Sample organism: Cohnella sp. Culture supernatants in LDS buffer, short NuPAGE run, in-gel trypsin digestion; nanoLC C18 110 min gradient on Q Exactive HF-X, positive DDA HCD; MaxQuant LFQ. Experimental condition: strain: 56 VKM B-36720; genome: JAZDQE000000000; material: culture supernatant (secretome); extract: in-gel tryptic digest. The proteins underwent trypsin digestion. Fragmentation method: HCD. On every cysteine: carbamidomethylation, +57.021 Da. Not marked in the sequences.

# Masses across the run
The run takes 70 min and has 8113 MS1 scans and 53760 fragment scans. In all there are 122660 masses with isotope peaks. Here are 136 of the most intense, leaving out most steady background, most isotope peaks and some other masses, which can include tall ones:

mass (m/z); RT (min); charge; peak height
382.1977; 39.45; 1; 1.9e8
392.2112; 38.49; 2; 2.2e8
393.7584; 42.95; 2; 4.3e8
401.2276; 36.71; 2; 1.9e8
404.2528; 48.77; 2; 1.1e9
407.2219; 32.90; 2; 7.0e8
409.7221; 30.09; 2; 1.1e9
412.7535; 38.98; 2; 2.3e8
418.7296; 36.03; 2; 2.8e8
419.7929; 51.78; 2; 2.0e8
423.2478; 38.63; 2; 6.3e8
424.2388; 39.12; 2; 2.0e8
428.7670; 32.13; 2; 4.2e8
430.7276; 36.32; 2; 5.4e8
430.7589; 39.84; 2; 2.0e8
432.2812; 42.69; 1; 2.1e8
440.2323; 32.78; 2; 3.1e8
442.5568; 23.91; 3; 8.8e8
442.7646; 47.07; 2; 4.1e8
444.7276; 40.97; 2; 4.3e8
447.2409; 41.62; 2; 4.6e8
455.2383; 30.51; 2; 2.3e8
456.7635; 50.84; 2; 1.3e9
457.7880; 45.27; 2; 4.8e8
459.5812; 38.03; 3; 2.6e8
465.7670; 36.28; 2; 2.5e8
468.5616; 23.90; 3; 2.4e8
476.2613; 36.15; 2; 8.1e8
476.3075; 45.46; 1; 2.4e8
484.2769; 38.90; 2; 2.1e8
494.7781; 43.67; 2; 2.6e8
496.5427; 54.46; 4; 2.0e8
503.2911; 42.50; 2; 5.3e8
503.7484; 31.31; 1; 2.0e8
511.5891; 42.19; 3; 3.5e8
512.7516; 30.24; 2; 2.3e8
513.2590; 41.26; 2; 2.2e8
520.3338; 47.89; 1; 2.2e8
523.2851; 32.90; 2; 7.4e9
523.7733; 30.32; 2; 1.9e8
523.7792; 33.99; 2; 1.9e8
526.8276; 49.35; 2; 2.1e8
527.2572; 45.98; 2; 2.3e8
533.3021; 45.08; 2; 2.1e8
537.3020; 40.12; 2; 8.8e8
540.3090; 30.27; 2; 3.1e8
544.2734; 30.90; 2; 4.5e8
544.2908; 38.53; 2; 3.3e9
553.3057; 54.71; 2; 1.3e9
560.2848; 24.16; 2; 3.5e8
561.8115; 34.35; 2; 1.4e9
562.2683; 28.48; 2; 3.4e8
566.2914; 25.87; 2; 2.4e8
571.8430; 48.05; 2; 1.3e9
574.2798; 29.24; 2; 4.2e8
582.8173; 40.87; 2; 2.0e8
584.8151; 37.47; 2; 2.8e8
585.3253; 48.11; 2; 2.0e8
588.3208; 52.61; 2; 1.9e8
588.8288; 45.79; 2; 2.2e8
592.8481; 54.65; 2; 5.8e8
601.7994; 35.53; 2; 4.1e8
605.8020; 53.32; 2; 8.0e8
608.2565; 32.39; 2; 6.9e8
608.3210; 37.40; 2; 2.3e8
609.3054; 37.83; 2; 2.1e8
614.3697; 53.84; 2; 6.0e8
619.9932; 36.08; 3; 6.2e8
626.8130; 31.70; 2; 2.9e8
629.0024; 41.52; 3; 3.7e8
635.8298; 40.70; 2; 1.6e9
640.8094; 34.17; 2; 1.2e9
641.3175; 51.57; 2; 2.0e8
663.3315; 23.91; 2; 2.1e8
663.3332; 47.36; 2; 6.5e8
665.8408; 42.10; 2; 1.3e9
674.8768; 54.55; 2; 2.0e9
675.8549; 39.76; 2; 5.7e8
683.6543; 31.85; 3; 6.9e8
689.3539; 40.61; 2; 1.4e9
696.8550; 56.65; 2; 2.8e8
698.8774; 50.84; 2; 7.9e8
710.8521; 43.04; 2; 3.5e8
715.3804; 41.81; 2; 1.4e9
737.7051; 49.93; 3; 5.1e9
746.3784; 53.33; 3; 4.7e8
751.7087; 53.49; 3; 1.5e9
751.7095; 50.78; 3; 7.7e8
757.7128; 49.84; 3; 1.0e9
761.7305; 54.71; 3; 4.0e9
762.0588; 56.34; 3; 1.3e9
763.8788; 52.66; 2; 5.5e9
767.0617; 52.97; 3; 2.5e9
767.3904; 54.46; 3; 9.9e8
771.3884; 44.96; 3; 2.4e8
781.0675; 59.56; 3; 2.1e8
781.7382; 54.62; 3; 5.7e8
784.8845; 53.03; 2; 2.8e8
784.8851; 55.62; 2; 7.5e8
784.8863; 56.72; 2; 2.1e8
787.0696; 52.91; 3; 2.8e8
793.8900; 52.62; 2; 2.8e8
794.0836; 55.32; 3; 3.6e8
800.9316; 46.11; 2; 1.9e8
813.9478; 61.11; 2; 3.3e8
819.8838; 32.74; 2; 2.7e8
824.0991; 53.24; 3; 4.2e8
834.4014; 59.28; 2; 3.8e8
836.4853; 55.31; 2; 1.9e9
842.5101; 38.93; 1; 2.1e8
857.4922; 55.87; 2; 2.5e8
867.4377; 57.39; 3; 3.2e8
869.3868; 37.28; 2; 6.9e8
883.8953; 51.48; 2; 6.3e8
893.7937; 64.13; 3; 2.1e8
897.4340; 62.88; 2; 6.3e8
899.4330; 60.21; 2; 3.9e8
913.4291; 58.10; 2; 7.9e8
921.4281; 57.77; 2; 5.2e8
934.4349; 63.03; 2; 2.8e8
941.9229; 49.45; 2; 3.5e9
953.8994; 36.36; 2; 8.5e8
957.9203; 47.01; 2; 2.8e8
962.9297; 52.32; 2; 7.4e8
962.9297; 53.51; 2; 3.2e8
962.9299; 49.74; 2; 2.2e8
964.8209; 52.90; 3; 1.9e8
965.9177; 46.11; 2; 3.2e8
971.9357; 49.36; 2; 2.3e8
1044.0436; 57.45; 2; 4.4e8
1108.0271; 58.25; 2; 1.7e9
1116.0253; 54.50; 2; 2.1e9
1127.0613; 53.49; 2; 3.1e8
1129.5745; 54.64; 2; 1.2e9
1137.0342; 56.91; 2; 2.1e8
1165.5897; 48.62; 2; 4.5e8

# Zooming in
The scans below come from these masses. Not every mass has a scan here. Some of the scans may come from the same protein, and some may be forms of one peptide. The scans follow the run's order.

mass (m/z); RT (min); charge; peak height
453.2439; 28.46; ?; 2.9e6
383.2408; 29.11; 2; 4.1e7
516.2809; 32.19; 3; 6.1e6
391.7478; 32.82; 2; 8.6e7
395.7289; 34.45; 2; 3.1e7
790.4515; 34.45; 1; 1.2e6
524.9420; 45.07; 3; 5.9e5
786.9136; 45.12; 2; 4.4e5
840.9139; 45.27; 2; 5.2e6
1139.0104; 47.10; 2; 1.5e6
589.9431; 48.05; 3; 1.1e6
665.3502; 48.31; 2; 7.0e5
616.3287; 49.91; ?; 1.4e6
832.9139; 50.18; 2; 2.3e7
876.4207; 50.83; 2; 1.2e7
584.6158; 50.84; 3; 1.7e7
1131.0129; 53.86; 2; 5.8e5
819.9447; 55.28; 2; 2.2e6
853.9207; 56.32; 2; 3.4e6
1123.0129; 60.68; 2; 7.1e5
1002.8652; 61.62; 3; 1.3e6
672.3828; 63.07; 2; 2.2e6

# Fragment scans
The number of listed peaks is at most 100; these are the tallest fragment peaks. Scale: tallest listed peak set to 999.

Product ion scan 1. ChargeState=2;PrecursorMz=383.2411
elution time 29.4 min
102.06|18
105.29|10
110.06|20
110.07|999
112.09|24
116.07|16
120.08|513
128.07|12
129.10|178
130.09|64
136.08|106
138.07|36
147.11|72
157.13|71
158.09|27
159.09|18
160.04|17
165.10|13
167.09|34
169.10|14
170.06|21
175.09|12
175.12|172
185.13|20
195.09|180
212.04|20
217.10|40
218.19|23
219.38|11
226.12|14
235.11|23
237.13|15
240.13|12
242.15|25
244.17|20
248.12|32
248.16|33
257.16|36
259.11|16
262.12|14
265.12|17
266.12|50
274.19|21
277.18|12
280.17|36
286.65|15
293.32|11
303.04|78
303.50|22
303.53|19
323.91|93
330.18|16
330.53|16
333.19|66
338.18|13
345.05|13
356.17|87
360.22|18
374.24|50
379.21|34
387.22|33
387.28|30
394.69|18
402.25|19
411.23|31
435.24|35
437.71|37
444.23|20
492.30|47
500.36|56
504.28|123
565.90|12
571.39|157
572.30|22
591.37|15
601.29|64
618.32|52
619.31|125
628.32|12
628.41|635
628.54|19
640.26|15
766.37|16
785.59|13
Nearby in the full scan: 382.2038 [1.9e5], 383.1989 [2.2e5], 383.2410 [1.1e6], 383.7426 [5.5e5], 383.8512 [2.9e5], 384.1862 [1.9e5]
Peptide: HGALIVR [high, 99%]
Source protein: Elongation factor G (fusA, A0ABT6T972, Cohnella hashimotonis)
Explained peaks:
| m/z | ion |
|---|---|
| 175.12 | y1 +R |
| 274.19 | y2 +V |
| 387.28 | y3 +I |
| 500.36 | y4 +L |
| 571.39 | y5 +A |
| 628.41 | y6 +G |
| 195.09 | b2 +HG |
| 266.12 | b3 +A |
| 379.21 | b4 +L |
| 492.30 | b5 +I |
| 591.37 | b6 +V |
| 158.09 | y1-NH3 |
| 257.16 | y2-NH3 |
| 248.12 | b3-H2O |
| 167.09 | a2 |
| 374.24 | prec-H2O 2+ |
| 157.13 | int(AL-CO) |
| 185.13 | int(AL) |
| 242.15 | int(GAL) |
| 110.07 | immonium H |
| 112.09 | immonium R-NH3 |

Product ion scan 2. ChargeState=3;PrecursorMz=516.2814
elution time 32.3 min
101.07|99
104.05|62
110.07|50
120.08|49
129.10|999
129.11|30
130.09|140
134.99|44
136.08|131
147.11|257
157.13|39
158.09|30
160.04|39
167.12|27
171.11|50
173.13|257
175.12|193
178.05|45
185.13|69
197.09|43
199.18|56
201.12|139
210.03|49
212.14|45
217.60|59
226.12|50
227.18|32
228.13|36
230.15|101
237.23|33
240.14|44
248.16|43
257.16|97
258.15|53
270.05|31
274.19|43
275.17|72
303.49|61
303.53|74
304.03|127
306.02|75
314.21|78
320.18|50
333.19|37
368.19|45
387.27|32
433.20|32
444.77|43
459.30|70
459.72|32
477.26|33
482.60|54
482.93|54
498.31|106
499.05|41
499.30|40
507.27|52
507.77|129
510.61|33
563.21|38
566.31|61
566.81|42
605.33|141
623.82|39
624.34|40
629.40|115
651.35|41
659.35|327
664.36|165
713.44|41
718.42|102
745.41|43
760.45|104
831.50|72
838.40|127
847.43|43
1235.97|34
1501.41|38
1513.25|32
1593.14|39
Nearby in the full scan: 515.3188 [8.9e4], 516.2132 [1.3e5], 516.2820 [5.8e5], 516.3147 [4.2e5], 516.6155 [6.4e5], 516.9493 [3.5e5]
Peptide: TKADQDKMGIALQK [high, 99%]
Source protein: Elongation factor G (fusA, A0ABT6T972, Cohnella hashimotonis)
Explained peaks:
| m/z | ion |
|---|---|
| 147.11 | y1 +K |
| 275.17 | y2 +Q |
| 459.30 | y4 +AL |
| 629.40 | y6 +GI |
| 760.45 | y7 +M |
| 444.77 | y8 2+ +K |
| 566.31 | y10 2+ +QD |
| 623.82 | y11 2+ +D |
| 659.35 | y12 2+ +A |
| 482.60 | y13 3+ +K |
| 230.15 | b2 +TK |
| 459.72 | b8 2+ |
| 129.10 | y1-H2O |
| 130.09 | y1-NH3 |
| 257.16 | y2-H2O |
| 258.15 | y2-NH3 |
| 212.14 | b2-H2O |
| 510.61 | prec-NH3 3+ |
| 101.07 | immonium Q |
| 104.05 | immonium M |
| 482.93 | y13 3+ M+1 |

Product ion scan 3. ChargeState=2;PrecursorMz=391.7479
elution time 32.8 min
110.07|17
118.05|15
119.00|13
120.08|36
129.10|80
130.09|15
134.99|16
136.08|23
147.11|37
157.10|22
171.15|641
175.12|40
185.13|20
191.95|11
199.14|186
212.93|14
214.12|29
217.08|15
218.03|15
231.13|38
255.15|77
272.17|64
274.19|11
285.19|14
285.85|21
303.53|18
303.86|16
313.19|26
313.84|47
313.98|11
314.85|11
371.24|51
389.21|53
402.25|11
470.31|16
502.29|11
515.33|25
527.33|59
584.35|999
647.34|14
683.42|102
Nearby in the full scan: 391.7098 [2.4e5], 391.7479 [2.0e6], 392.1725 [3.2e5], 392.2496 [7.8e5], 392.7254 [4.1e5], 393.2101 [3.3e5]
Peptide: VVGGVVPR [high, 99%]
Source protein: Elongation factor G (fusA, A0ABT6T972, Cohnella hashimotonis)
Explained peaks:
| m/z | ion |
|---|---|
| 175.12 | y1 +R |
| 272.17 | y2 +P |
| 371.24 | y3 +V |
| 470.31 | y4 +V |
| 527.33 | y5 +G |
| 584.35 | y6 +G |
| 683.42 | y7 +V |
| 199.14 | b2 +VV |
| 313.19 | b4 +GG |
| 255.15 | y2-NH3 |
| 171.15 | a2 |
| 285.19 | a4 |
| 129.10 | int(VG-CO) |
| 157.10 | int(VG) |
| 214.12 | int(VGG) |

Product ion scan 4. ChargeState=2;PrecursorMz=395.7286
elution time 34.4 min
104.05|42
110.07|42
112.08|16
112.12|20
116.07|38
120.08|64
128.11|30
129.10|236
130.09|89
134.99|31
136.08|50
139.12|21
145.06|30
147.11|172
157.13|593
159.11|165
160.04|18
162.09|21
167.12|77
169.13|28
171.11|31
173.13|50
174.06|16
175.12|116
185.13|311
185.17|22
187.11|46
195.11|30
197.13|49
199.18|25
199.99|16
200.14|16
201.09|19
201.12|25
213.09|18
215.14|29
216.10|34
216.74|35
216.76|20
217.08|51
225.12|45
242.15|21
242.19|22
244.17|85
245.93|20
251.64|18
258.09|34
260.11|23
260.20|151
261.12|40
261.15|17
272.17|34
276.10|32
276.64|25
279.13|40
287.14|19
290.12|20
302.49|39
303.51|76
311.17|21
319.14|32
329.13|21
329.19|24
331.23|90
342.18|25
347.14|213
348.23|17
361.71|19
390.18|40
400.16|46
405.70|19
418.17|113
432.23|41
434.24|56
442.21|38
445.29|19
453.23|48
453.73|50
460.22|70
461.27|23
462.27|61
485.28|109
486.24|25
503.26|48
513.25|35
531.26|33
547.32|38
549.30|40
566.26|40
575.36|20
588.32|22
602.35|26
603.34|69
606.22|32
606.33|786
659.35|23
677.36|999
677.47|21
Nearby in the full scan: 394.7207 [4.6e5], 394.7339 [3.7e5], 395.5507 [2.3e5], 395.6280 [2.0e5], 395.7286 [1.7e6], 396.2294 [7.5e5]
Peptide: IAGSMALK [high, 99%]
Source protein: Elongation factor G (fusA, A0ABT6T972, Cohnella hashimotonis)
Explained peaks:
| m/z | ion |
|---|---|
| 147.11 | y1 +K |
| 260.20 | y2 +L |
| 331.23 | y3 +A |
| 462.27 | y4 +M |
| 549.30 | y5 +S |
| 606.33 | y6 +G |
| 677.36 | y7 +A |
| 185.13 | b2 +IA |
| 242.15 | b3 +G |
| 460.22 | b5 +SM |
| 531.26 | b6 +A |
| 129.10 | y1-H2O |
| 130.09 | y1-NH3 |
| 242.19 | y2-H2O |
| 588.32 | y6-H2O |
| 167.12 | b2-H2O |
| 311.17 | b4-H2O |
| 442.21 | b5-H2O |
| 513.25 | b6-H2O |
| 157.13 | a2 |
| 432.23 | a5 |
| 503.26 | a6 |
| 145.06 | int(GS) |
| 216.10 | int(AGS) |
| 258.09 | int(GSM-H2O) |
| 276.10 | int(GSM) |
| 290.12 | int(SMA) |
| 347.14 | int(AGSM) |
| 104.05 | immonium M |

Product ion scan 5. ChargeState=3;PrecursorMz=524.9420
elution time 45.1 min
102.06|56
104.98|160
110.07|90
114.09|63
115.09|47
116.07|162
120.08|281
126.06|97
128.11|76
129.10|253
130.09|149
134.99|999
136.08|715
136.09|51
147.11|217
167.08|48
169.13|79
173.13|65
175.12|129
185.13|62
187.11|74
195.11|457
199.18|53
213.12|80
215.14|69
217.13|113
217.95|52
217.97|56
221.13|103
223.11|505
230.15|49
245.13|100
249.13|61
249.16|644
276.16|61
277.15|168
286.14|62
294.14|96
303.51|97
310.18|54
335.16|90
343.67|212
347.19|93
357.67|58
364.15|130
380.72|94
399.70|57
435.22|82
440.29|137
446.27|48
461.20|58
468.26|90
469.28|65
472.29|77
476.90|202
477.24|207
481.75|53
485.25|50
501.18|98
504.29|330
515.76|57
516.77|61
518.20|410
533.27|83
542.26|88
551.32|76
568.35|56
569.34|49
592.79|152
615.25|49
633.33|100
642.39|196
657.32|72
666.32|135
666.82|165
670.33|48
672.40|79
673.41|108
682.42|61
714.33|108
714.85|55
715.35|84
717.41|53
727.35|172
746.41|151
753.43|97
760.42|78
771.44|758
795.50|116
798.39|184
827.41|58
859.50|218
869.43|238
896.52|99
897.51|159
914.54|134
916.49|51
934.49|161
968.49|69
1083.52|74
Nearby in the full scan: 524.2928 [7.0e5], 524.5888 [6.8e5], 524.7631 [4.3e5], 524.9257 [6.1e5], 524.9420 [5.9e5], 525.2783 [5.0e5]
Peptide: DKCNPVLLEPIM[Oxidation]K [fairly high, 90%]
Source protein: Elongation factor G (fusA, A0ABT6T972, Cohnella hashimotonis)
Explained peaks:
| m/z | ion |
|---|---|
| 147.11 | y1 +K |
| 294.14 | y2 +M[Oxidation] |
| 504.29 | y4 +PI |
| 633.33 | y5 +E |
| 746.41 | y6 +L |
| 859.50 | y7 +L |
| 518.20 | b4 |
| 615.25 | b5 +P |
| 714.33 | b6 +V |
| 357.67 | b6 2+ |
| 827.41 | b7 +L |
| 129.10 | y1-H2O |
| 130.09 | y1-NH3 |
| 230.15 | y2-CH4SO |
| 440.29 | y4-CH4SO |
| 682.42 | y6-CH4SO |
| 795.50 | y7-CH4SO |
| 501.18 | b4-NH3 |
| 102.06 | immonium E |

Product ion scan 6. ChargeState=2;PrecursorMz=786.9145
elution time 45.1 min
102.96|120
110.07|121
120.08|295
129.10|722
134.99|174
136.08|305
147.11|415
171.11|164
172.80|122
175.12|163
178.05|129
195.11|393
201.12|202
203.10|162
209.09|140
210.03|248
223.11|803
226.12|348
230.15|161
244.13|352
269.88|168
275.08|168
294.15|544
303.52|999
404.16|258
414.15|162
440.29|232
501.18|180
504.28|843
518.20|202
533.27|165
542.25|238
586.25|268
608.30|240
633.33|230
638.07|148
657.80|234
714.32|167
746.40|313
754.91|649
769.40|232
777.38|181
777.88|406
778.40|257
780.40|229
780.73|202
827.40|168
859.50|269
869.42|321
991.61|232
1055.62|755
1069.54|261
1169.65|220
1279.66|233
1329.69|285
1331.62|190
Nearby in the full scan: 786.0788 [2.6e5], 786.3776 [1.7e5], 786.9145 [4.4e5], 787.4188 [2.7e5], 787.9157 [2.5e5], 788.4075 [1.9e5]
The same neutral mass as scan 5, in a different charge state and at about the same time. The peaks in common include that scan's b6, b7, y1, y2, y4, y5, y6 and y7.
Peptide: DKCNPVLLEPIM[Oxidation]K [high, 99%]
Source protein: Elongation factor G (fusA, A0ABT6T972, Cohnella hashimotonis)
Explained peaks:
| m/z | ion |
|---|---|
| 147.11 | y1 +K |
| 294.15 | y2 +M[Oxidation] |
| 504.28 | y4 +PI |
| 633.33 | y5 +E |
| 746.40 | y6 +L |
| 859.50 | y7 +L |
| 1055.62 | y9 +PV |
| 1169.65 | y10 +N |
| 1329.69 | y11 +C |
| 244.13 | b2 +DK |
| 404.16 | b3 +C |
| 518.20 | b4 +N |
| 714.32 | b6 +PV |
| 827.40 | b7 +L |
| 1069.54 | b9 +LE |
| 1279.66 | b11 +PI |
| 129.10 | y1-H2O |
| 230.15 | y2-CH4SO |
| 440.29 | y4-CH4SO |
| 226.12 | b2-H2O |
| 501.18 | b4-NH3 |
| 754.91 | prec-CH4SO 2+ |
| 778.40 | prec-NH3 2+ |

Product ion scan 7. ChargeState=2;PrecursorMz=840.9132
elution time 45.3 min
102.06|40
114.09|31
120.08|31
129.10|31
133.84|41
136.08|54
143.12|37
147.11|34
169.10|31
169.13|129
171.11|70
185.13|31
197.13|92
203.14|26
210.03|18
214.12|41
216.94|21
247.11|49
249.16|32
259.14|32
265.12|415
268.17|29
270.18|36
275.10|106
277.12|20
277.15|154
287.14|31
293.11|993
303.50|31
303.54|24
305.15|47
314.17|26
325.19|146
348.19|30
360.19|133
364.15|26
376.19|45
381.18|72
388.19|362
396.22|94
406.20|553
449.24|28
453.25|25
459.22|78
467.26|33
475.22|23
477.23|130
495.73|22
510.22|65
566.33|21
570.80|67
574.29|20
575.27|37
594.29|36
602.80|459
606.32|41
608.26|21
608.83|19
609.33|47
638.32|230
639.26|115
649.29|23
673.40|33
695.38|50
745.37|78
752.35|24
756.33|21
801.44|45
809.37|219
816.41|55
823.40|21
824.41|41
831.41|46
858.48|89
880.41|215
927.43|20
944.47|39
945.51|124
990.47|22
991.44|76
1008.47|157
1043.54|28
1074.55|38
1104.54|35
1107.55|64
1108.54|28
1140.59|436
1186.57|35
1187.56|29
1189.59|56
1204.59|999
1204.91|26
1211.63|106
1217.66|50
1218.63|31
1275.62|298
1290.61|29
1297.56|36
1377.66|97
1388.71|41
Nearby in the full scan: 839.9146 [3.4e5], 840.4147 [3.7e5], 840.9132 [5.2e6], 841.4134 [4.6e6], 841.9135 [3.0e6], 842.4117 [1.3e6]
Peptide: EYIAPVQAGIEESM[Oxidation]K [high, 99%]
Source protein: Elongation factor G (fusA, A0ABT6T972, Cohnella hashimotonis)
Explained peaks:
| m/z | ion |
|---|---|
| 147.11 | y1 +K |
| 381.18 | y3 +SM[Oxidation] |
| 510.22 | y4 +E |
| 639.26 | y5 +E |
| 752.35 | y6 +I |
| 809.37 | y7 +G |
| 880.41 | y8 +A |
| 1008.47 | y9 +Q |
| 1204.59 | y11 +PV |
| 602.80 | y11 2+ |
| 1275.62 | y12 +A |
| 638.32 | y12 2+ |
| 1388.71 | y13 +I |
| 293.11 | b2 +EY |
| 406.20 | b3 +I |
| 477.23 | b4 +A |
| 574.29 | b5 +P |
| 129.10 | y1-H2O |
| 277.12 | y2-NH3 |
| 364.15 | y3-NH3 |
| 575.27 | y5-CH4SO |
| 745.37 | y7-CH4SO |
| 816.41 | y8-CH4SO |
| 944.47 | y9-CH4SO |
| 991.44 | y9-NH3 |
| 495.73 | y9-H2O 2+ |
| 1043.54 | y10-CH4SO |
| 1140.59 | y11-CH4SO |
| 1186.57 | y11-H2O |
| 1187.56 | y11-NH3 |
| 570.80 | y11-CH4SO 2+ |
| 594.29 | y11-NH3 2+ |
| 1211.63 | y12-CH4SO |
| 606.32 | y12-CH4SO 2+ |
| 275.10 | b2-H2O |
| 388.19 | b3-H2O |
| 459.22 | b4-H2O |
| 102.06 | a1 |
| 265.12 | a2 |
| 449.24 | a4 |
| 143.12 | int(GI-CO) |
| 169.10 | int(AP) |
| 169.13 | int(PV-CO) |
| 171.11 | int(GI) |
| 185.13 | int(IA) |
| 197.13 | int(PV) |
| 249.16 | int(YI-CO) |
| 268.17 | int(APV) |
| 277.15 | int(YI) |
| 325.19 | int(PVQ) |
| 348.19 | int(YIA) |
| 396.22 | int(APVQ) |
| 453.25 | int(PVQAG) |
| 566.33 | int(PVQAGI) |
| 136.08 | immonium Y |

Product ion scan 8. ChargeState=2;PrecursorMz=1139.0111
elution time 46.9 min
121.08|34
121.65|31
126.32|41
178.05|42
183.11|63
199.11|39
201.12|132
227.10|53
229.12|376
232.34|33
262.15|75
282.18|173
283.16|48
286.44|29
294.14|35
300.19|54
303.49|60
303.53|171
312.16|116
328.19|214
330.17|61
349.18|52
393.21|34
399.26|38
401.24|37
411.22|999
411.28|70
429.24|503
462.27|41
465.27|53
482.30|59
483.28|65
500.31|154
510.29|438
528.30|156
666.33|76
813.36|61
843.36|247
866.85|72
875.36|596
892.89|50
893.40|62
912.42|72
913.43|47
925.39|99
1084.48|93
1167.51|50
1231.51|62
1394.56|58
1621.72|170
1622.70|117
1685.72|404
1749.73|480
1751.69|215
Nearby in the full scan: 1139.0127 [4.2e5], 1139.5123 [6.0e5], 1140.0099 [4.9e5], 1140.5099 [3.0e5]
Peptide: VEVTVPEEYM[Oxidation]GDVM[Dioxidation]GMLSSR [low, 60%]; VEVTVPEEYM[Oxidation]GDVMGM[Dioxidation]LSSR [very low, 30%]
The site of the modification is ambiguous.
Source protein: Elongation factor G (fusA, A0ABT6T972, Cohnella hashimotonis)
Explained peaks (top candidate):
| m/z | ion |
|---|---|
| 262.15 | y2 +SR |
| 349.18 | y3 +S |
| 462.27 | y4 +L |
| 813.36 | y7 +M[Dioxidation]GM |
| 912.42 | y8 +V |
| 1084.48 | y10 +GD |
| 1231.51 | y11 +M[Oxidation] |
| 1394.56 | y12 +Y |
| 1749.73 | y15 +PEE |
| 875.36 | y15 2+ |
| 229.12 | b2 +VE |
| 328.19 | b3 +V |
| 429.24 | b4 +T |
| 528.30 | b5 +V |
| 1167.51 | y11-CH4SO |
| 1685.72 | y15-CH4SO |
| 843.36 | y15-CH4SO 2+ |
| 866.85 | y15-NH3 2+ |
| 411.22 | b4-H2O |
| 510.29 | b5-H2O |
| 201.12 | a2 |
| 300.19 | a3 |
| 401.24 | a4 |
| 500.31 | a5 |
| 199.11 | int(PE-CO) |
| 227.10 | int(PE) |
| 312.16 | int(EVT-H2O) |
| 330.17 | int(EVT) |

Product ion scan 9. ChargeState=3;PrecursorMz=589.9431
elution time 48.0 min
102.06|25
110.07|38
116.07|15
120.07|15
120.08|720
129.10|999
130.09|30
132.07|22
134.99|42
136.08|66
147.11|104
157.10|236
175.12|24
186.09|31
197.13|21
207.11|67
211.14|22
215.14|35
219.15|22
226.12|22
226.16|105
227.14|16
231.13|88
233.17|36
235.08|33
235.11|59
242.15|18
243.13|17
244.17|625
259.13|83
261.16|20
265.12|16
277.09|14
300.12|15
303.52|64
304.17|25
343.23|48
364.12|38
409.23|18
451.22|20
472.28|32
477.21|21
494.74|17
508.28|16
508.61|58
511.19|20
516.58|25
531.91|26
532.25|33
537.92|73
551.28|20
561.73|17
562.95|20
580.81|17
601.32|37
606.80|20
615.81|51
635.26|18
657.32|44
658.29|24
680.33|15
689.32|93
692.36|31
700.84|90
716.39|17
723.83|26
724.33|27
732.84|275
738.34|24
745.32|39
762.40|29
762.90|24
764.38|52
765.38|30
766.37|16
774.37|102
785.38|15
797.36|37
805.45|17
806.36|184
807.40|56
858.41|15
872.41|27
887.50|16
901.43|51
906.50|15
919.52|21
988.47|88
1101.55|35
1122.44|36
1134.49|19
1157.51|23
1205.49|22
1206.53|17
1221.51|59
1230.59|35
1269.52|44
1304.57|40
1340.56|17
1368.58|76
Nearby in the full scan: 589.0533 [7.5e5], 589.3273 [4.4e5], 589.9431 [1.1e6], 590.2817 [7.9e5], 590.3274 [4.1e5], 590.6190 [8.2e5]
Peptide: GVFSM[Oxidation]ELSHYEEVPK [fairly high, 90%]
Source protein: Elongation factor G (fusA, A0ABT6T972, Cohnella hashimotonis)
Explained peaks:
| m/z | ion |
|---|---|
| 147.11 | y1 +K |
| 244.17 | y2 +P |
| 343.23 | y3 +V |
| 472.28 | y4 +E |
| 601.32 | y5 +E |
| 764.38 | y6 +Y |
| 451.22 | y7 2+ +H |
| 988.47 | y8 +S |
| 494.74 | y8 2+ |
| 1101.55 | y9 +L |
| 551.28 | y9 2+ |
| 1230.59 | y10 +E |
| 615.81 | y10 2+ |
| 689.32 | y11 2+ +M[Oxidation] |
| 732.84 | y12 2+ +S |
| 806.36 | y13 2+ +F |
| 537.92 | y13 3+ |
| 157.10 | b2 +GV |
| 304.17 | b3 +F |
| 130.09 | y1-NH3 |
| 226.16 | y2-H2O |
| 227.14 | y2-NH3 |
| 606.80 | y10-H2O 2+ |
| 657.32 | y11-CH4SO 2+ |
| 700.84 | y12-CH4SO 2+ |
| 723.83 | y12-H2O 2+ |
| 724.33 | y12-NH3 2+ |
| 774.37 | y13-CH4SO 2+ |
| 797.36 | y13-H2O 2+ |
| 129.10 | a2 |
| 197.13 | int(VP) |
| 207.11 | int(FS-CO) |
| 215.14 | int(EL-CO) |
| 235.08 | int(SM[Oxidation]) |
| 235.11 | int(FS) |
| 243.13 | int(EL) |
| 277.09 | int(M[Oxidation]E) |
| 511.19 | int(FSM[Oxidation]E) |
| 102.06 | immonium E |
| 110.07 | immonium H |
| 120.08 | immonium F |
| 136.08 | immonium Y |

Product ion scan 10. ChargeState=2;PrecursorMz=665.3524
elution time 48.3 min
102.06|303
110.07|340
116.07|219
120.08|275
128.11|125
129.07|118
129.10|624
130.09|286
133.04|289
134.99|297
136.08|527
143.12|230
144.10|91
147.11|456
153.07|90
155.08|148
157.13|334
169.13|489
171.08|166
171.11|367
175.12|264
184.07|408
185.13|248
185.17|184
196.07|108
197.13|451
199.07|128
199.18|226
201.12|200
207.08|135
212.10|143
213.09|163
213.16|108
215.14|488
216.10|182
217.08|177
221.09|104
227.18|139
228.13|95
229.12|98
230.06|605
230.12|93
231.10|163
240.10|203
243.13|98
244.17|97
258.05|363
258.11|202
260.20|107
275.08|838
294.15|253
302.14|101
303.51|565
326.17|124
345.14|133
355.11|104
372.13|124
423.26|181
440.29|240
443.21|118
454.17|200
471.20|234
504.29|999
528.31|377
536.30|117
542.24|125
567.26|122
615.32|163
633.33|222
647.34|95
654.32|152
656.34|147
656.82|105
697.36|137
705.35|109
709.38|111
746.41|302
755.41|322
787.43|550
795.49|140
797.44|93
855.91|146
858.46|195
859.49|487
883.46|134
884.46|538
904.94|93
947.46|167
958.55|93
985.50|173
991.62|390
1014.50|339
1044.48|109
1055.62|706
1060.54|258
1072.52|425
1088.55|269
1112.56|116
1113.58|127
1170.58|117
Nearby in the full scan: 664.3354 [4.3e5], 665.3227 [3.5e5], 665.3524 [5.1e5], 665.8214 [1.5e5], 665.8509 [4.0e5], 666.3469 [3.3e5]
Relative to scan 5, the neutral mass is about 243.11 Da lighter. The peaks in common include that scan's y1, y2, y4, y5, y6 and y7. Moved by the same mass: that scan's b4 to 275.08 (b2 here), b5 to 372.13 (b3 here), b6 to 471.20 (b4 here).
Peptide: CNPVLLEPIM[Oxidation]K [high, 99%]
Source protein: Elongation factor G (fusA, A0ABT6T972, Cohnella hashimotonis)
Explained peaks:
| m/z | ion |
|---|---|
| 147.11 | y1 +K |
| 294.15 | y2 +M[Oxidation] |
| 504.29 | y4 +PI |
| 633.33 | y5 +E |
| 746.41 | y6 +L |
| 859.49 | y7 +L |
| 1055.62 | y9 +PV |
| 528.31 | y9 2+ |
| 275.08 | b2 +CN |
| 372.13 | b3 +P |
| 471.20 | b4 +V |
| 697.36 | b6 +LL |
| 129.10 | y1-H2O |
| 130.09 | y1-NH3 |
| 440.29 | y4-CH4SO |
| 615.32 | y5-H2O |
| 795.49 | y7-CH4SO |
| 991.62 | y9-CH4SO |
| 258.05 | b2-NH3 |
| 355.11 | b3-NH3 |
| 454.17 | b4-NH3 |
| 567.26 | b5-NH3 |
| 133.04 | a1 |
| 443.21 | a4 |
| 102.06 | immonium E |

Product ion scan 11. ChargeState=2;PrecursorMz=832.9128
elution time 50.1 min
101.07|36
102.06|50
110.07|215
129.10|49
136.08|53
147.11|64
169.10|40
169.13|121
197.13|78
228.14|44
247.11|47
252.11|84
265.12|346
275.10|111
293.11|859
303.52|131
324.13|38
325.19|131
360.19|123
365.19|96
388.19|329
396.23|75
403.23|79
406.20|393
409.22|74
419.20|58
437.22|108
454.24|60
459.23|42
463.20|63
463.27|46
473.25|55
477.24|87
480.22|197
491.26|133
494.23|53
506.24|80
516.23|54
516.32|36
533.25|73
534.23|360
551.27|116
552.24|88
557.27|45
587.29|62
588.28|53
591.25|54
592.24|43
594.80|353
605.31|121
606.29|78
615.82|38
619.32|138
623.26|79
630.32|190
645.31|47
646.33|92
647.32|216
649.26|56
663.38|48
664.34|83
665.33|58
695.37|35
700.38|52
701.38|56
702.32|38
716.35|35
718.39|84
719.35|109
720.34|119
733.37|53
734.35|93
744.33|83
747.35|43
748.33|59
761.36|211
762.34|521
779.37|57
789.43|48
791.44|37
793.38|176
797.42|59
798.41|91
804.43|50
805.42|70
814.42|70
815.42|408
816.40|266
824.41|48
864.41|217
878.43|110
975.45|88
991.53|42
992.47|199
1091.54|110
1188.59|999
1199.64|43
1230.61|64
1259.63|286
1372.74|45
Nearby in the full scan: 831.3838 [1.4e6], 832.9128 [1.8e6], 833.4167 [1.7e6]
Relative to scan 7, the neutral mass is about 16.00 Da lighter. The peaks in common include that scan's b2, b3, b4 and y1. Moved by the same mass: scan 7's y3 to 365.19, y4 to 494.23, y5 to 623.26, y7 to 793.38, y8 to 864.41.
Peptide: EYIAPVQAGIEESMK [high, 99%]
Source protein: Elongation factor G (fusA, A0ABT6T972, Cohnella hashimotonis)
Explained peaks:
| m/z | ion |
|---|---|
| 147.11 | y1 +K |
| 365.19 | y3 +SM |
| 494.23 | y4 +E |
| 623.26 | y5 +E |
| 793.38 | y7 +GI |
| 864.41 | y8 +A |
| 992.47 | y9 +Q |
| 1091.54 | y10 +V |
| 1188.59 | y11 +P |
| 594.80 | y11 2+ |
| 1259.63 | y12 +A |
| 630.32 | y12 2+ |
| 293.11 | b2 +EY |
| 406.20 | b3 +I |
| 477.24 | b4 +A |
| 129.10 | y1-H2O |
| 975.45 | y9-NH3 |
| 275.10 | b2-H2O |
| 388.19 | b3-H2O |
| 459.23 | b4-H2O |
| 102.06 | a1 |
| 265.12 | a2 |
| 169.10 | int(AP) |
| 169.13 | int(PV-CO) |
| 197.13 | int(PV) |
| 228.14 | int(VQ) |
| 325.19 | int(PVQ) |
| 396.23 | int(APVQ) |
| 101.07 | immonium Q |
| 136.08 | immonium Y |

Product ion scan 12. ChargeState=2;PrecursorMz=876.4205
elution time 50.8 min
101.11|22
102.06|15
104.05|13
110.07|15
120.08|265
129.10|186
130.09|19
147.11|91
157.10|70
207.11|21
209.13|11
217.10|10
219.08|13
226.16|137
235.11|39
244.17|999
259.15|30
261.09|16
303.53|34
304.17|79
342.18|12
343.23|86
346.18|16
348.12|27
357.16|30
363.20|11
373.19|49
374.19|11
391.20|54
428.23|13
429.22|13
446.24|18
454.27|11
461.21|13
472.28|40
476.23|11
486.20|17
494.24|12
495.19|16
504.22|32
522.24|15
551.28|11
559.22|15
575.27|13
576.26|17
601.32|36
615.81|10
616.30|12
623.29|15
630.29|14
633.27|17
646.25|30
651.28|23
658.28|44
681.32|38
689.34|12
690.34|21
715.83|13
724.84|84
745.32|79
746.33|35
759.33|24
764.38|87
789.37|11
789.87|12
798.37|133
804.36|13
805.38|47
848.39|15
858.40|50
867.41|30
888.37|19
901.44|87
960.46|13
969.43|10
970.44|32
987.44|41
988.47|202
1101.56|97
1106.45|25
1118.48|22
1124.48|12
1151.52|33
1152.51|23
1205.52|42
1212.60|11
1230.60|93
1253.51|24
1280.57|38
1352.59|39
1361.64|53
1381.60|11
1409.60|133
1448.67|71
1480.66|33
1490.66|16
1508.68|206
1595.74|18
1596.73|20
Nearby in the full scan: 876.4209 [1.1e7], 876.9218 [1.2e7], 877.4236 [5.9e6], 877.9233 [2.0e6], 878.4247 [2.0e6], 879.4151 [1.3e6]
Against scan 9, this peptide measures about 15.98 Da lighter. Recurring here: that scan's y2, y3, y4, y5, y9, y9 2+, y10 and y10 2+. Moved by the same mass, divided by the ion's charge: scan 9's y11 2+ to 681.32, y12 2+ to 724.84, y13 2+ to 798.37.
Peptide: GVFSMELSHYEEVPK [high, 99%]
Source protein: Elongation factor G (fusA, A0ABT6T972, Cohnella hashimotonis)
Explained peaks:
| m/z | ion |
|---|---|
| 147.11 | y1 +K |
| 244.17 | y2 +P |
| 343.23 | y3 +V |
| 472.28 | y4 +E |
| 601.32 | y5 +E |
| 901.44 | y7 +HY |
| 1101.56 | y9 +LS |
| 551.28 | y9 2+ |
| 1230.60 | y10 +E |
| 615.81 | y10 2+ |
| 1361.64 | y11 +M |
| 681.32 | y11 2+ |
| 1448.67 | y12 +S |
| 724.84 | y12 2+ |
| 1595.74 | y13 +F |
| 798.37 | y13 2+ |
| 157.10 | b2 +GV |
| 304.17 | b3 +F |
| 391.20 | b4 +S |
| 522.24 | b5 +M |
| 651.28 | b6 +E |
| 1151.52 | b10 |
| 576.26 | b10 2+ |
| 1280.57 | b11 +E |
| 1409.60 | b12 +E |
| 1508.68 | b13 +V |
| 130.09 | y1-NH3 |
| 226.16 | y2-H2O |
| 454.27 | y4-H2O |
| 1212.60 | y10-H2O |
| 715.83 | y12-H2O 2+ |
| 789.37 | y13-H2O 2+ |
| 373.19 | b4-H2O |
| 504.22 | b5-H2O |
| 633.27 | b6-H2O |
| 970.44 | b9-H2O |
| 1490.66 | b13-H2O |
| 129.10 | a2 |
| 363.20 | a4 |
| 494.24 | a5 |
| 623.29 | a6 |
| 867.41 | prec-H2O 2+ |
| 207.11 | int(FS-CO) |
| 217.10 | int(FS-H2O) |
| 219.08 | int(SM) |
| 235.11 | int(FS) |
| 261.09 | int(ME) |
| 348.12 | int(SME) |
| 495.19 | int(FSME) |
| 559.22 | int(HYEE) |
| 101.11 | immonium K |
| 102.06 | immonium E |
| 104.05 | immonium M |
| 110.07 | immonium H |
| 120.08 | immonium F |
| 616.30 | y10 2+ M+1 |
| 789.87 | y13-H2O 2+ M+1 |
| 1596.73 | y13 M+1 |

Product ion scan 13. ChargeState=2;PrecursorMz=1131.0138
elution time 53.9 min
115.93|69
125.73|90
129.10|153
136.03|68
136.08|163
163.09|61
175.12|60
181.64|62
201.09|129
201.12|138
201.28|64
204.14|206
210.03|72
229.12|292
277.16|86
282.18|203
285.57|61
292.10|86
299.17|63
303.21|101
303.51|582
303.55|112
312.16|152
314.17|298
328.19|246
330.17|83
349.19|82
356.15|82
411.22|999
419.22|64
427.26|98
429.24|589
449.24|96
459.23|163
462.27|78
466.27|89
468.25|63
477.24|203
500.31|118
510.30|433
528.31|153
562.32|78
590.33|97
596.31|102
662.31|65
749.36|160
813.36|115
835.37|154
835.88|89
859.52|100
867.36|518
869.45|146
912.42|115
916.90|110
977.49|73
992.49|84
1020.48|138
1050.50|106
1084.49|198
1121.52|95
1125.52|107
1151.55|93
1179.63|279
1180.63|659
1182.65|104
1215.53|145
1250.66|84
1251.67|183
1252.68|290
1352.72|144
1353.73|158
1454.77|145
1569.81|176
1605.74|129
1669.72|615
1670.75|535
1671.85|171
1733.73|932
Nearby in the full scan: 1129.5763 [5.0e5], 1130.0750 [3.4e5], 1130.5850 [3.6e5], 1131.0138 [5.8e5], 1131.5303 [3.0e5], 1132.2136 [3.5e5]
Peptide: VEVTVPEEYMGDVM[Oxidation]GM[Oxidation]LSSR [high, 99%]
Source protein: Elongation factor G (fusA, A0ABT6T972, Cohnella hashimotonis)
Explained peaks:
| m/z | ion |
|---|---|
| 175.12 | y1 +R |
| 349.19 | y3 +SS |
| 462.27 | y4 +L |
| 813.36 | y7 +M[Oxidation]GM[Oxidation] |
| 912.42 | y8 +V |
| 1084.49 | y10 +GD |
| 1215.53 | y11 +M |
| 1733.73 | y15 |
| 867.36 | y15 2+ |
| 916.90 | y16 2+ +V |
| 229.12 | b2 +VE |
| 328.19 | b3 +V |
| 429.24 | b4 +T |
| 528.31 | b5 +V |
| 1020.48 | y10-CH4SO |
| 1669.72 | y15-CH4SO |
| 835.37 | y15-CH4SO 2+ |
| 411.22 | b4-H2O |
| 510.30 | b5-H2O |
| 201.12 | a2 |
| 500.31 | a5 |
| 312.16 | int(EVT-H2O) |
| 330.17 | int(EVT) |
| 356.15 | int(PEE) |
| 136.08 | immonium Y |

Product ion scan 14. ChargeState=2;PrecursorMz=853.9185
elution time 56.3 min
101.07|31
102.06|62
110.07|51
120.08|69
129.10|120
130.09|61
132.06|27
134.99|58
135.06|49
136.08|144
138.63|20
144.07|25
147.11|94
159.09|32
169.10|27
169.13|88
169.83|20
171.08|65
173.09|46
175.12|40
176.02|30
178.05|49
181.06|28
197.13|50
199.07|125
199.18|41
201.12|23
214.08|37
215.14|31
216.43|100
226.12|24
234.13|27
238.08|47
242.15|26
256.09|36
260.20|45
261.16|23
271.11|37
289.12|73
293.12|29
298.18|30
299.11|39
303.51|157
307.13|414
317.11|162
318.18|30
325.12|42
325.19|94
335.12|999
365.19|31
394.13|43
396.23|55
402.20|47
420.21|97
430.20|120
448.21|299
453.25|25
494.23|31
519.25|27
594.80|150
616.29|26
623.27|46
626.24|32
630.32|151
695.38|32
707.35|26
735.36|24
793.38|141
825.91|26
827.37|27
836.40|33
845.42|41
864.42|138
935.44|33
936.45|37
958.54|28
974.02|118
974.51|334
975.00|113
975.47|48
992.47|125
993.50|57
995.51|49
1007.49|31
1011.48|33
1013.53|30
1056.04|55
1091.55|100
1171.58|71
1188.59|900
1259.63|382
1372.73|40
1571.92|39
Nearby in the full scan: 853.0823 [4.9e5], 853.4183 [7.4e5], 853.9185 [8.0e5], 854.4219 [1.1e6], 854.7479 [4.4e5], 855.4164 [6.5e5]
Against scan 11, this peptide measures about 42.01 Da heavier. Shared peaks include that scan's y7, y8, y9, y10, y11, y11 2+, y12 and y12 2+. Shifted by that mass: that scan's b2 to 335.12, b3 to 448.21, b4 to 519.25.
Peptide: [Acetyl]-EYIAPVQAGIEESMK [medium, 70%]
Source protein: Elongation factor G (fusA, A0ABT6T972, Cohnella hashimotonis), if the peptide is right
Explained peaks:
| m/z | ion |
|---|---|
| 147.11 | y1 +K |
| 365.19 | y3 +SM |
| 494.23 | y4 +E |
| 623.27 | y5 +E |
| 793.38 | y7 +GI |
| 864.42 | y8 +A |
| 992.47 | y9 +Q |
| 1091.55 | y10 +V |
| 1188.59 | y11 +P |
| 594.80 | y11 2+ |
| 1259.63 | y12 +A |
| 630.32 | y12 2+ |
| 1372.73 | y13 +I |
| 335.12 | b2 +[Acetyl]-EY |
| 448.21 | b3 +I |
| 519.25 | b4 +A |
| 129.10 | y1-H2O |
| 130.09 | y1-NH3 |
| 1171.58 | y11-NH3 |
| 317.11 | b2-H2O |
| 430.20 | b3-H2O |
| 144.07 | a1 |
| 307.13 | a2 |
| 420.21 | a3 |
| 169.10 | int(AP) |
| 169.13 | int(PV-CO) |
| 197.13 | int(PV) |
| 242.15 | int(AGI) |
| 325.19 | int(PVQ) |
| 396.23 | int(APVQ) |
| 453.25 | int(PVQAG) |
| 101.07 | immonium Q |
| 102.06 | immonium E |
| 136.08 | immonium Y |

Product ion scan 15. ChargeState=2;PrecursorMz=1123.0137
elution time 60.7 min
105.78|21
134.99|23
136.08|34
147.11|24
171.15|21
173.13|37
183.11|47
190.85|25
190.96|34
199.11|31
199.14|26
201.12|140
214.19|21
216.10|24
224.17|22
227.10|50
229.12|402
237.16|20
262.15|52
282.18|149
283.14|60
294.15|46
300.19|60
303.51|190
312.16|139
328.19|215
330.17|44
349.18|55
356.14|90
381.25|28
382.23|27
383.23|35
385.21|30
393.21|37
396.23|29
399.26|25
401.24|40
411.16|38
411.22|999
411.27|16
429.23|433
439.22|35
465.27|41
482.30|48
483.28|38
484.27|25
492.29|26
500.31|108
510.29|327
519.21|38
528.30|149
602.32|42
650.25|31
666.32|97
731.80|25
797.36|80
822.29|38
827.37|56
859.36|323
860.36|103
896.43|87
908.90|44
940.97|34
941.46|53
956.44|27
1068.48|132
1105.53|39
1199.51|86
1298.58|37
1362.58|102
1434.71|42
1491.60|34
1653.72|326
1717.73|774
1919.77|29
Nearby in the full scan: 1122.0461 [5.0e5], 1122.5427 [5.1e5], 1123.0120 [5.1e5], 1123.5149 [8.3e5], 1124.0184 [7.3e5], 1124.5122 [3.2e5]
Relative to scan 13, the neutral mass is about 16.00 Da lighter. Shared peaks include scan 13's b2, b3, b4, b5 and y3. Shifted by that mass: that scan's y7 to 797.36, y8 to 896.43, y10 to 1068.48, y11 to 1199.51, y15 to 1717.73.
Peptide: VEVTVPEEYMGDVMGM[Oxidation]LSSR [high, 98%]
Source protein: Elongation factor G (fusA, A0ABT6T972, Cohnella hashimotonis)
Explained peaks:
| m/z | ion |
|---|---|
| 262.15 | y2 +SR |
| 349.18 | y3 +S |
| 666.32 | y6 +GM[Oxidation]L |
| 797.36 | y7 +M |
| 896.43 | y8 +V |
| 1068.48 | y10 +GD |
| 1199.51 | y11 +M |
| 1362.58 | y12 +Y |
| 1717.73 | y15 +PEE |
| 859.36 | y15 2+ |
| 908.90 | y16 2+ +V |
| 229.12 | b2 +VE |
| 328.19 | b3 +V |
| 429.23 | b4 +T |
| 528.30 | b5 +V |
| 602.32 | y6-CH4SO |
| 1653.72 | y15-CH4SO |
| 827.37 | y15-CH4SO 2+ |
| 411.22 | b4-H2O |
| 510.29 | b5-H2O |
| 201.12 | a2 |
| 300.19 | a3 |
| 401.24 | a4 |
| 500.31 | a5 |
| 199.11 | int(PE-CO) |
| 227.10 | int(PE) |
| 312.16 | int(EVT-H2O) |
| 330.17 | int(EVT) |
| 356.14 | int(PEE) |
| 519.21 | int(PEEY) |
| 650.25 | int(PEEYM) |
| 136.08 | immonium Y |

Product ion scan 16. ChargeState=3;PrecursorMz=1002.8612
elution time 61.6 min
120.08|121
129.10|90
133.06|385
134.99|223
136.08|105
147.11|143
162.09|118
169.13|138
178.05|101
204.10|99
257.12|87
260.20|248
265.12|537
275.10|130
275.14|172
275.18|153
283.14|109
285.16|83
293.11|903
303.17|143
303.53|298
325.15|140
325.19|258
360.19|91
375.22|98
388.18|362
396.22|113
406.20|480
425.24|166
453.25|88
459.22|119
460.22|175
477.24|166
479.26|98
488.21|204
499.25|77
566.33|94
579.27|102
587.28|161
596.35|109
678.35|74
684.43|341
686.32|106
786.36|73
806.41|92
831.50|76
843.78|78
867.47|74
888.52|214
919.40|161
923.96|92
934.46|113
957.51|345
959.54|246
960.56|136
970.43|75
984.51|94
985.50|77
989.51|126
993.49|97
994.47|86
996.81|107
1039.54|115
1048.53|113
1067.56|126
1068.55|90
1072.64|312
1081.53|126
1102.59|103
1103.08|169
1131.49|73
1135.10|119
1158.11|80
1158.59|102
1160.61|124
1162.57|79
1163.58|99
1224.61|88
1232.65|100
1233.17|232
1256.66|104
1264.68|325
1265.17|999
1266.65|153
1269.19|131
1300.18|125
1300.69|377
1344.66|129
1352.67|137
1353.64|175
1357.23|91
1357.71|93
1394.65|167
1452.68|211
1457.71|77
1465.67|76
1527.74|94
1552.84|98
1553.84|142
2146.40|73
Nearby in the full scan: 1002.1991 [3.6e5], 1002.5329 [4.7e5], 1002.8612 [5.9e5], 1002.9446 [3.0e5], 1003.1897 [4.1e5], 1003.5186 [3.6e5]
Peptide: EYIAPVQAGIEESM[Oxidation]KN[Deamidated]GVLAGFPLVDIK picked at isotope +1 [fairly high, 90%]
Source protein: Elongation factor G (fusA, A0ABT6T972, Cohnella hashimotonis)
Explained peaks:
| m/z | ion |
|---|---|
| 147.11 | y1 +K |
| 260.20 | y2 +I |
| 375.22 | y3 +D |
| 684.43 | y6 +PLV |
| 831.50 | y7 +F |
| 888.52 | y8 +G |
| 1072.64 | y10 +LA |
| 1067.56 | y20 2+ |
| 1103.08 | y21 2+ +A |
| 1265.17 | y24 2+ +PVQ |
| 1300.69 | y25 2+ +A |
| 1357.23 | y26 2+ +I |
| 293.11 | b2 +EY |
| 406.20 | b3 +I |
| 477.24 | b4 +A |
| 1266.65 | b24 2+ |
| 129.10 | y1-H2O |
| 1158.11 | y22-H2O 2+ |
| 1158.59 | y22-NH3 2+ |
| 1233.17 | y24-CH4SO 2+ |
| 1256.66 | y24-NH3 2+ |
| 275.10 | b2-H2O |
| 388.18 | b3-H2O |
| 459.22 | b4-H2O |
| 265.12 | a2 |
| 257.12 | int(QAG) |
| 325.19 | int(PVQ) |
| 396.22 | int(APVQ) |
| 425.24 | int(PLVD) |
| 566.33 | int(PVQAGI) |
| 120.08 | immonium F |
| 136.08 | immonium Y |

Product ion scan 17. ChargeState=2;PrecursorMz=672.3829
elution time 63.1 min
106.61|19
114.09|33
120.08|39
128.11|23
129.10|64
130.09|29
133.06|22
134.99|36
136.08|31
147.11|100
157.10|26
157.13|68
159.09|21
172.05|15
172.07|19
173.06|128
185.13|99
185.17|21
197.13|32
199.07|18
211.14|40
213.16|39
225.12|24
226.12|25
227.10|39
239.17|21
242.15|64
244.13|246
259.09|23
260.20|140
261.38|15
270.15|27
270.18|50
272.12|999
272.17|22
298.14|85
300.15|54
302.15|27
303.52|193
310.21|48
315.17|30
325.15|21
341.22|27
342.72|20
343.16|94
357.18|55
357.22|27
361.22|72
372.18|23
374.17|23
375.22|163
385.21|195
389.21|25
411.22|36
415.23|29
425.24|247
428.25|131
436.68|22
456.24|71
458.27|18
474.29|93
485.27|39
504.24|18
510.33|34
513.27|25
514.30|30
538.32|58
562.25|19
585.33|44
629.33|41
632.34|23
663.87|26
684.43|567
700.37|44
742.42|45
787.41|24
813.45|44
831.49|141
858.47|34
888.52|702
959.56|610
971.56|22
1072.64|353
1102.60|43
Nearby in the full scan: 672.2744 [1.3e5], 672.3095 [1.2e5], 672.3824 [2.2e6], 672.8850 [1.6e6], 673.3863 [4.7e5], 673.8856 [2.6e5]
Peptide: N[Deamidated]GVLAGFPLVDIK [high, 98%]
Source protein: Elongation factor G (fusA, A0ABT6T972, Cohnella hashimotonis)
Explained peaks:
| m/z | ion |
|---|---|
| 147.11 | y1 +K |
| 260.20 | y2 +I |
| 375.22 | y3 +D |
| 474.29 | y4 +V |
| 684.43 | y6 +PL |
| 342.72 | y6 2+ |
| 831.49 | y7 +F |
| 888.52 | y8 +G |
| 959.56 | y9 +A |
| 1072.64 | y10 +L |
| 173.06 | b2 +N[Deamidated]G |
| 272.12 | b3 +V |
| 385.21 | b4 +L |
| 456.24 | b5 +A |
| 513.27 | b6 +G |
| 129.10 | y1-H2O |
| 130.09 | y1-NH3 |
| 244.13 | a3 |
| 428.25 | a5 |
| 485.27 | a6 |
| 663.87 | prec-NH3 2+ |
| 157.10 | int(GV) |
| 157.13 | int(LA-CO) |
| 185.13 | int(LA) |
| 185.17 | int(VL-CO) |
| 211.14 | int(PL) |
| 213.16 | int(VL) |
| 242.15 | int(LAG) |
| 270.18 | int(GVL) |
| 302.15 | int(GFP) |
| 310.21 | int(PLV) |
| 341.22 | int(GVLA) |
| 415.23 | int(GFPL) |
| 425.24 | int(PLVD) |
| 538.32 | int(PLVDI) |
| 120.08 | immonium F |

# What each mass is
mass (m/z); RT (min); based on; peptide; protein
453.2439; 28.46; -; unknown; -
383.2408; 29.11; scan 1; HGALIVR; fusA
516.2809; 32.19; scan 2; TKADQDKMGIALQK; fusA
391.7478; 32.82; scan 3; VVGGVVPR; fusA
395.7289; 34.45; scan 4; IAGSMALK; fusA
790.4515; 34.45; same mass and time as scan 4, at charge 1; IAGSMALK; fusA
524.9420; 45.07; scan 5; DKCNPVLLEPIM[Oxidation]K; fusA
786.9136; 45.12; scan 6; DKCNPVLLEPIM[Oxidation]K; fusA
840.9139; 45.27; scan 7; EYIAPVQAGIEESM[Oxidation]K; fusA
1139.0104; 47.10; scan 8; VEVTVPEEYM[Oxidation]GDVM[Dioxidation]GMLSSR (site uncertain); fusA
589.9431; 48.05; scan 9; GVFSM[Oxidation]ELSHYEEVPK; fusA
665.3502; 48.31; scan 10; CNPVLLEPIM[Oxidation]K; fusA
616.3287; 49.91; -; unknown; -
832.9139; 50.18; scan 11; EYIAPVQAGIEESMK; fusA
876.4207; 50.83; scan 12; GVFSMELSHYEEVPK; fusA
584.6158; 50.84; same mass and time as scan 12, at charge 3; GVFSMELSHYEEVPK; fusA
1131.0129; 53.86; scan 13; VEVTVPEEYMGDVM[Oxidation]GM[Oxidation]LSSR; fusA
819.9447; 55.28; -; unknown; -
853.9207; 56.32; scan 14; [Acetyl]-EYIAPVQAGIEESMK (uncertain); fusA, if the peptide is right
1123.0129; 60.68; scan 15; VEVTVPEEYMGDVMGM[Oxidation]LSSR; fusA
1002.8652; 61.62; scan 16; EYIAPVQAGIEESM[Oxidation]KN[Deamidated]GVLAGFPLVDIK picked at isotope +1; fusA
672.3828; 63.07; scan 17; N[Deamidated]GVLAGFPLVDIK; fusA

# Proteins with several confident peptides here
- Scans 1, 2, 3, 4, 5, 6, 7, 8, 9, 10, 11, 12, 13, 15, 16 and 17: 11 peptides of Elongation factor G (fusA, A0ABT6T972, Cohnella hashimotonis). These scans cover residues 414-427, 526-561, 581-588, 592-624, 635-641 and 664-678 of its 691 residues. Scan 14 may belong here too.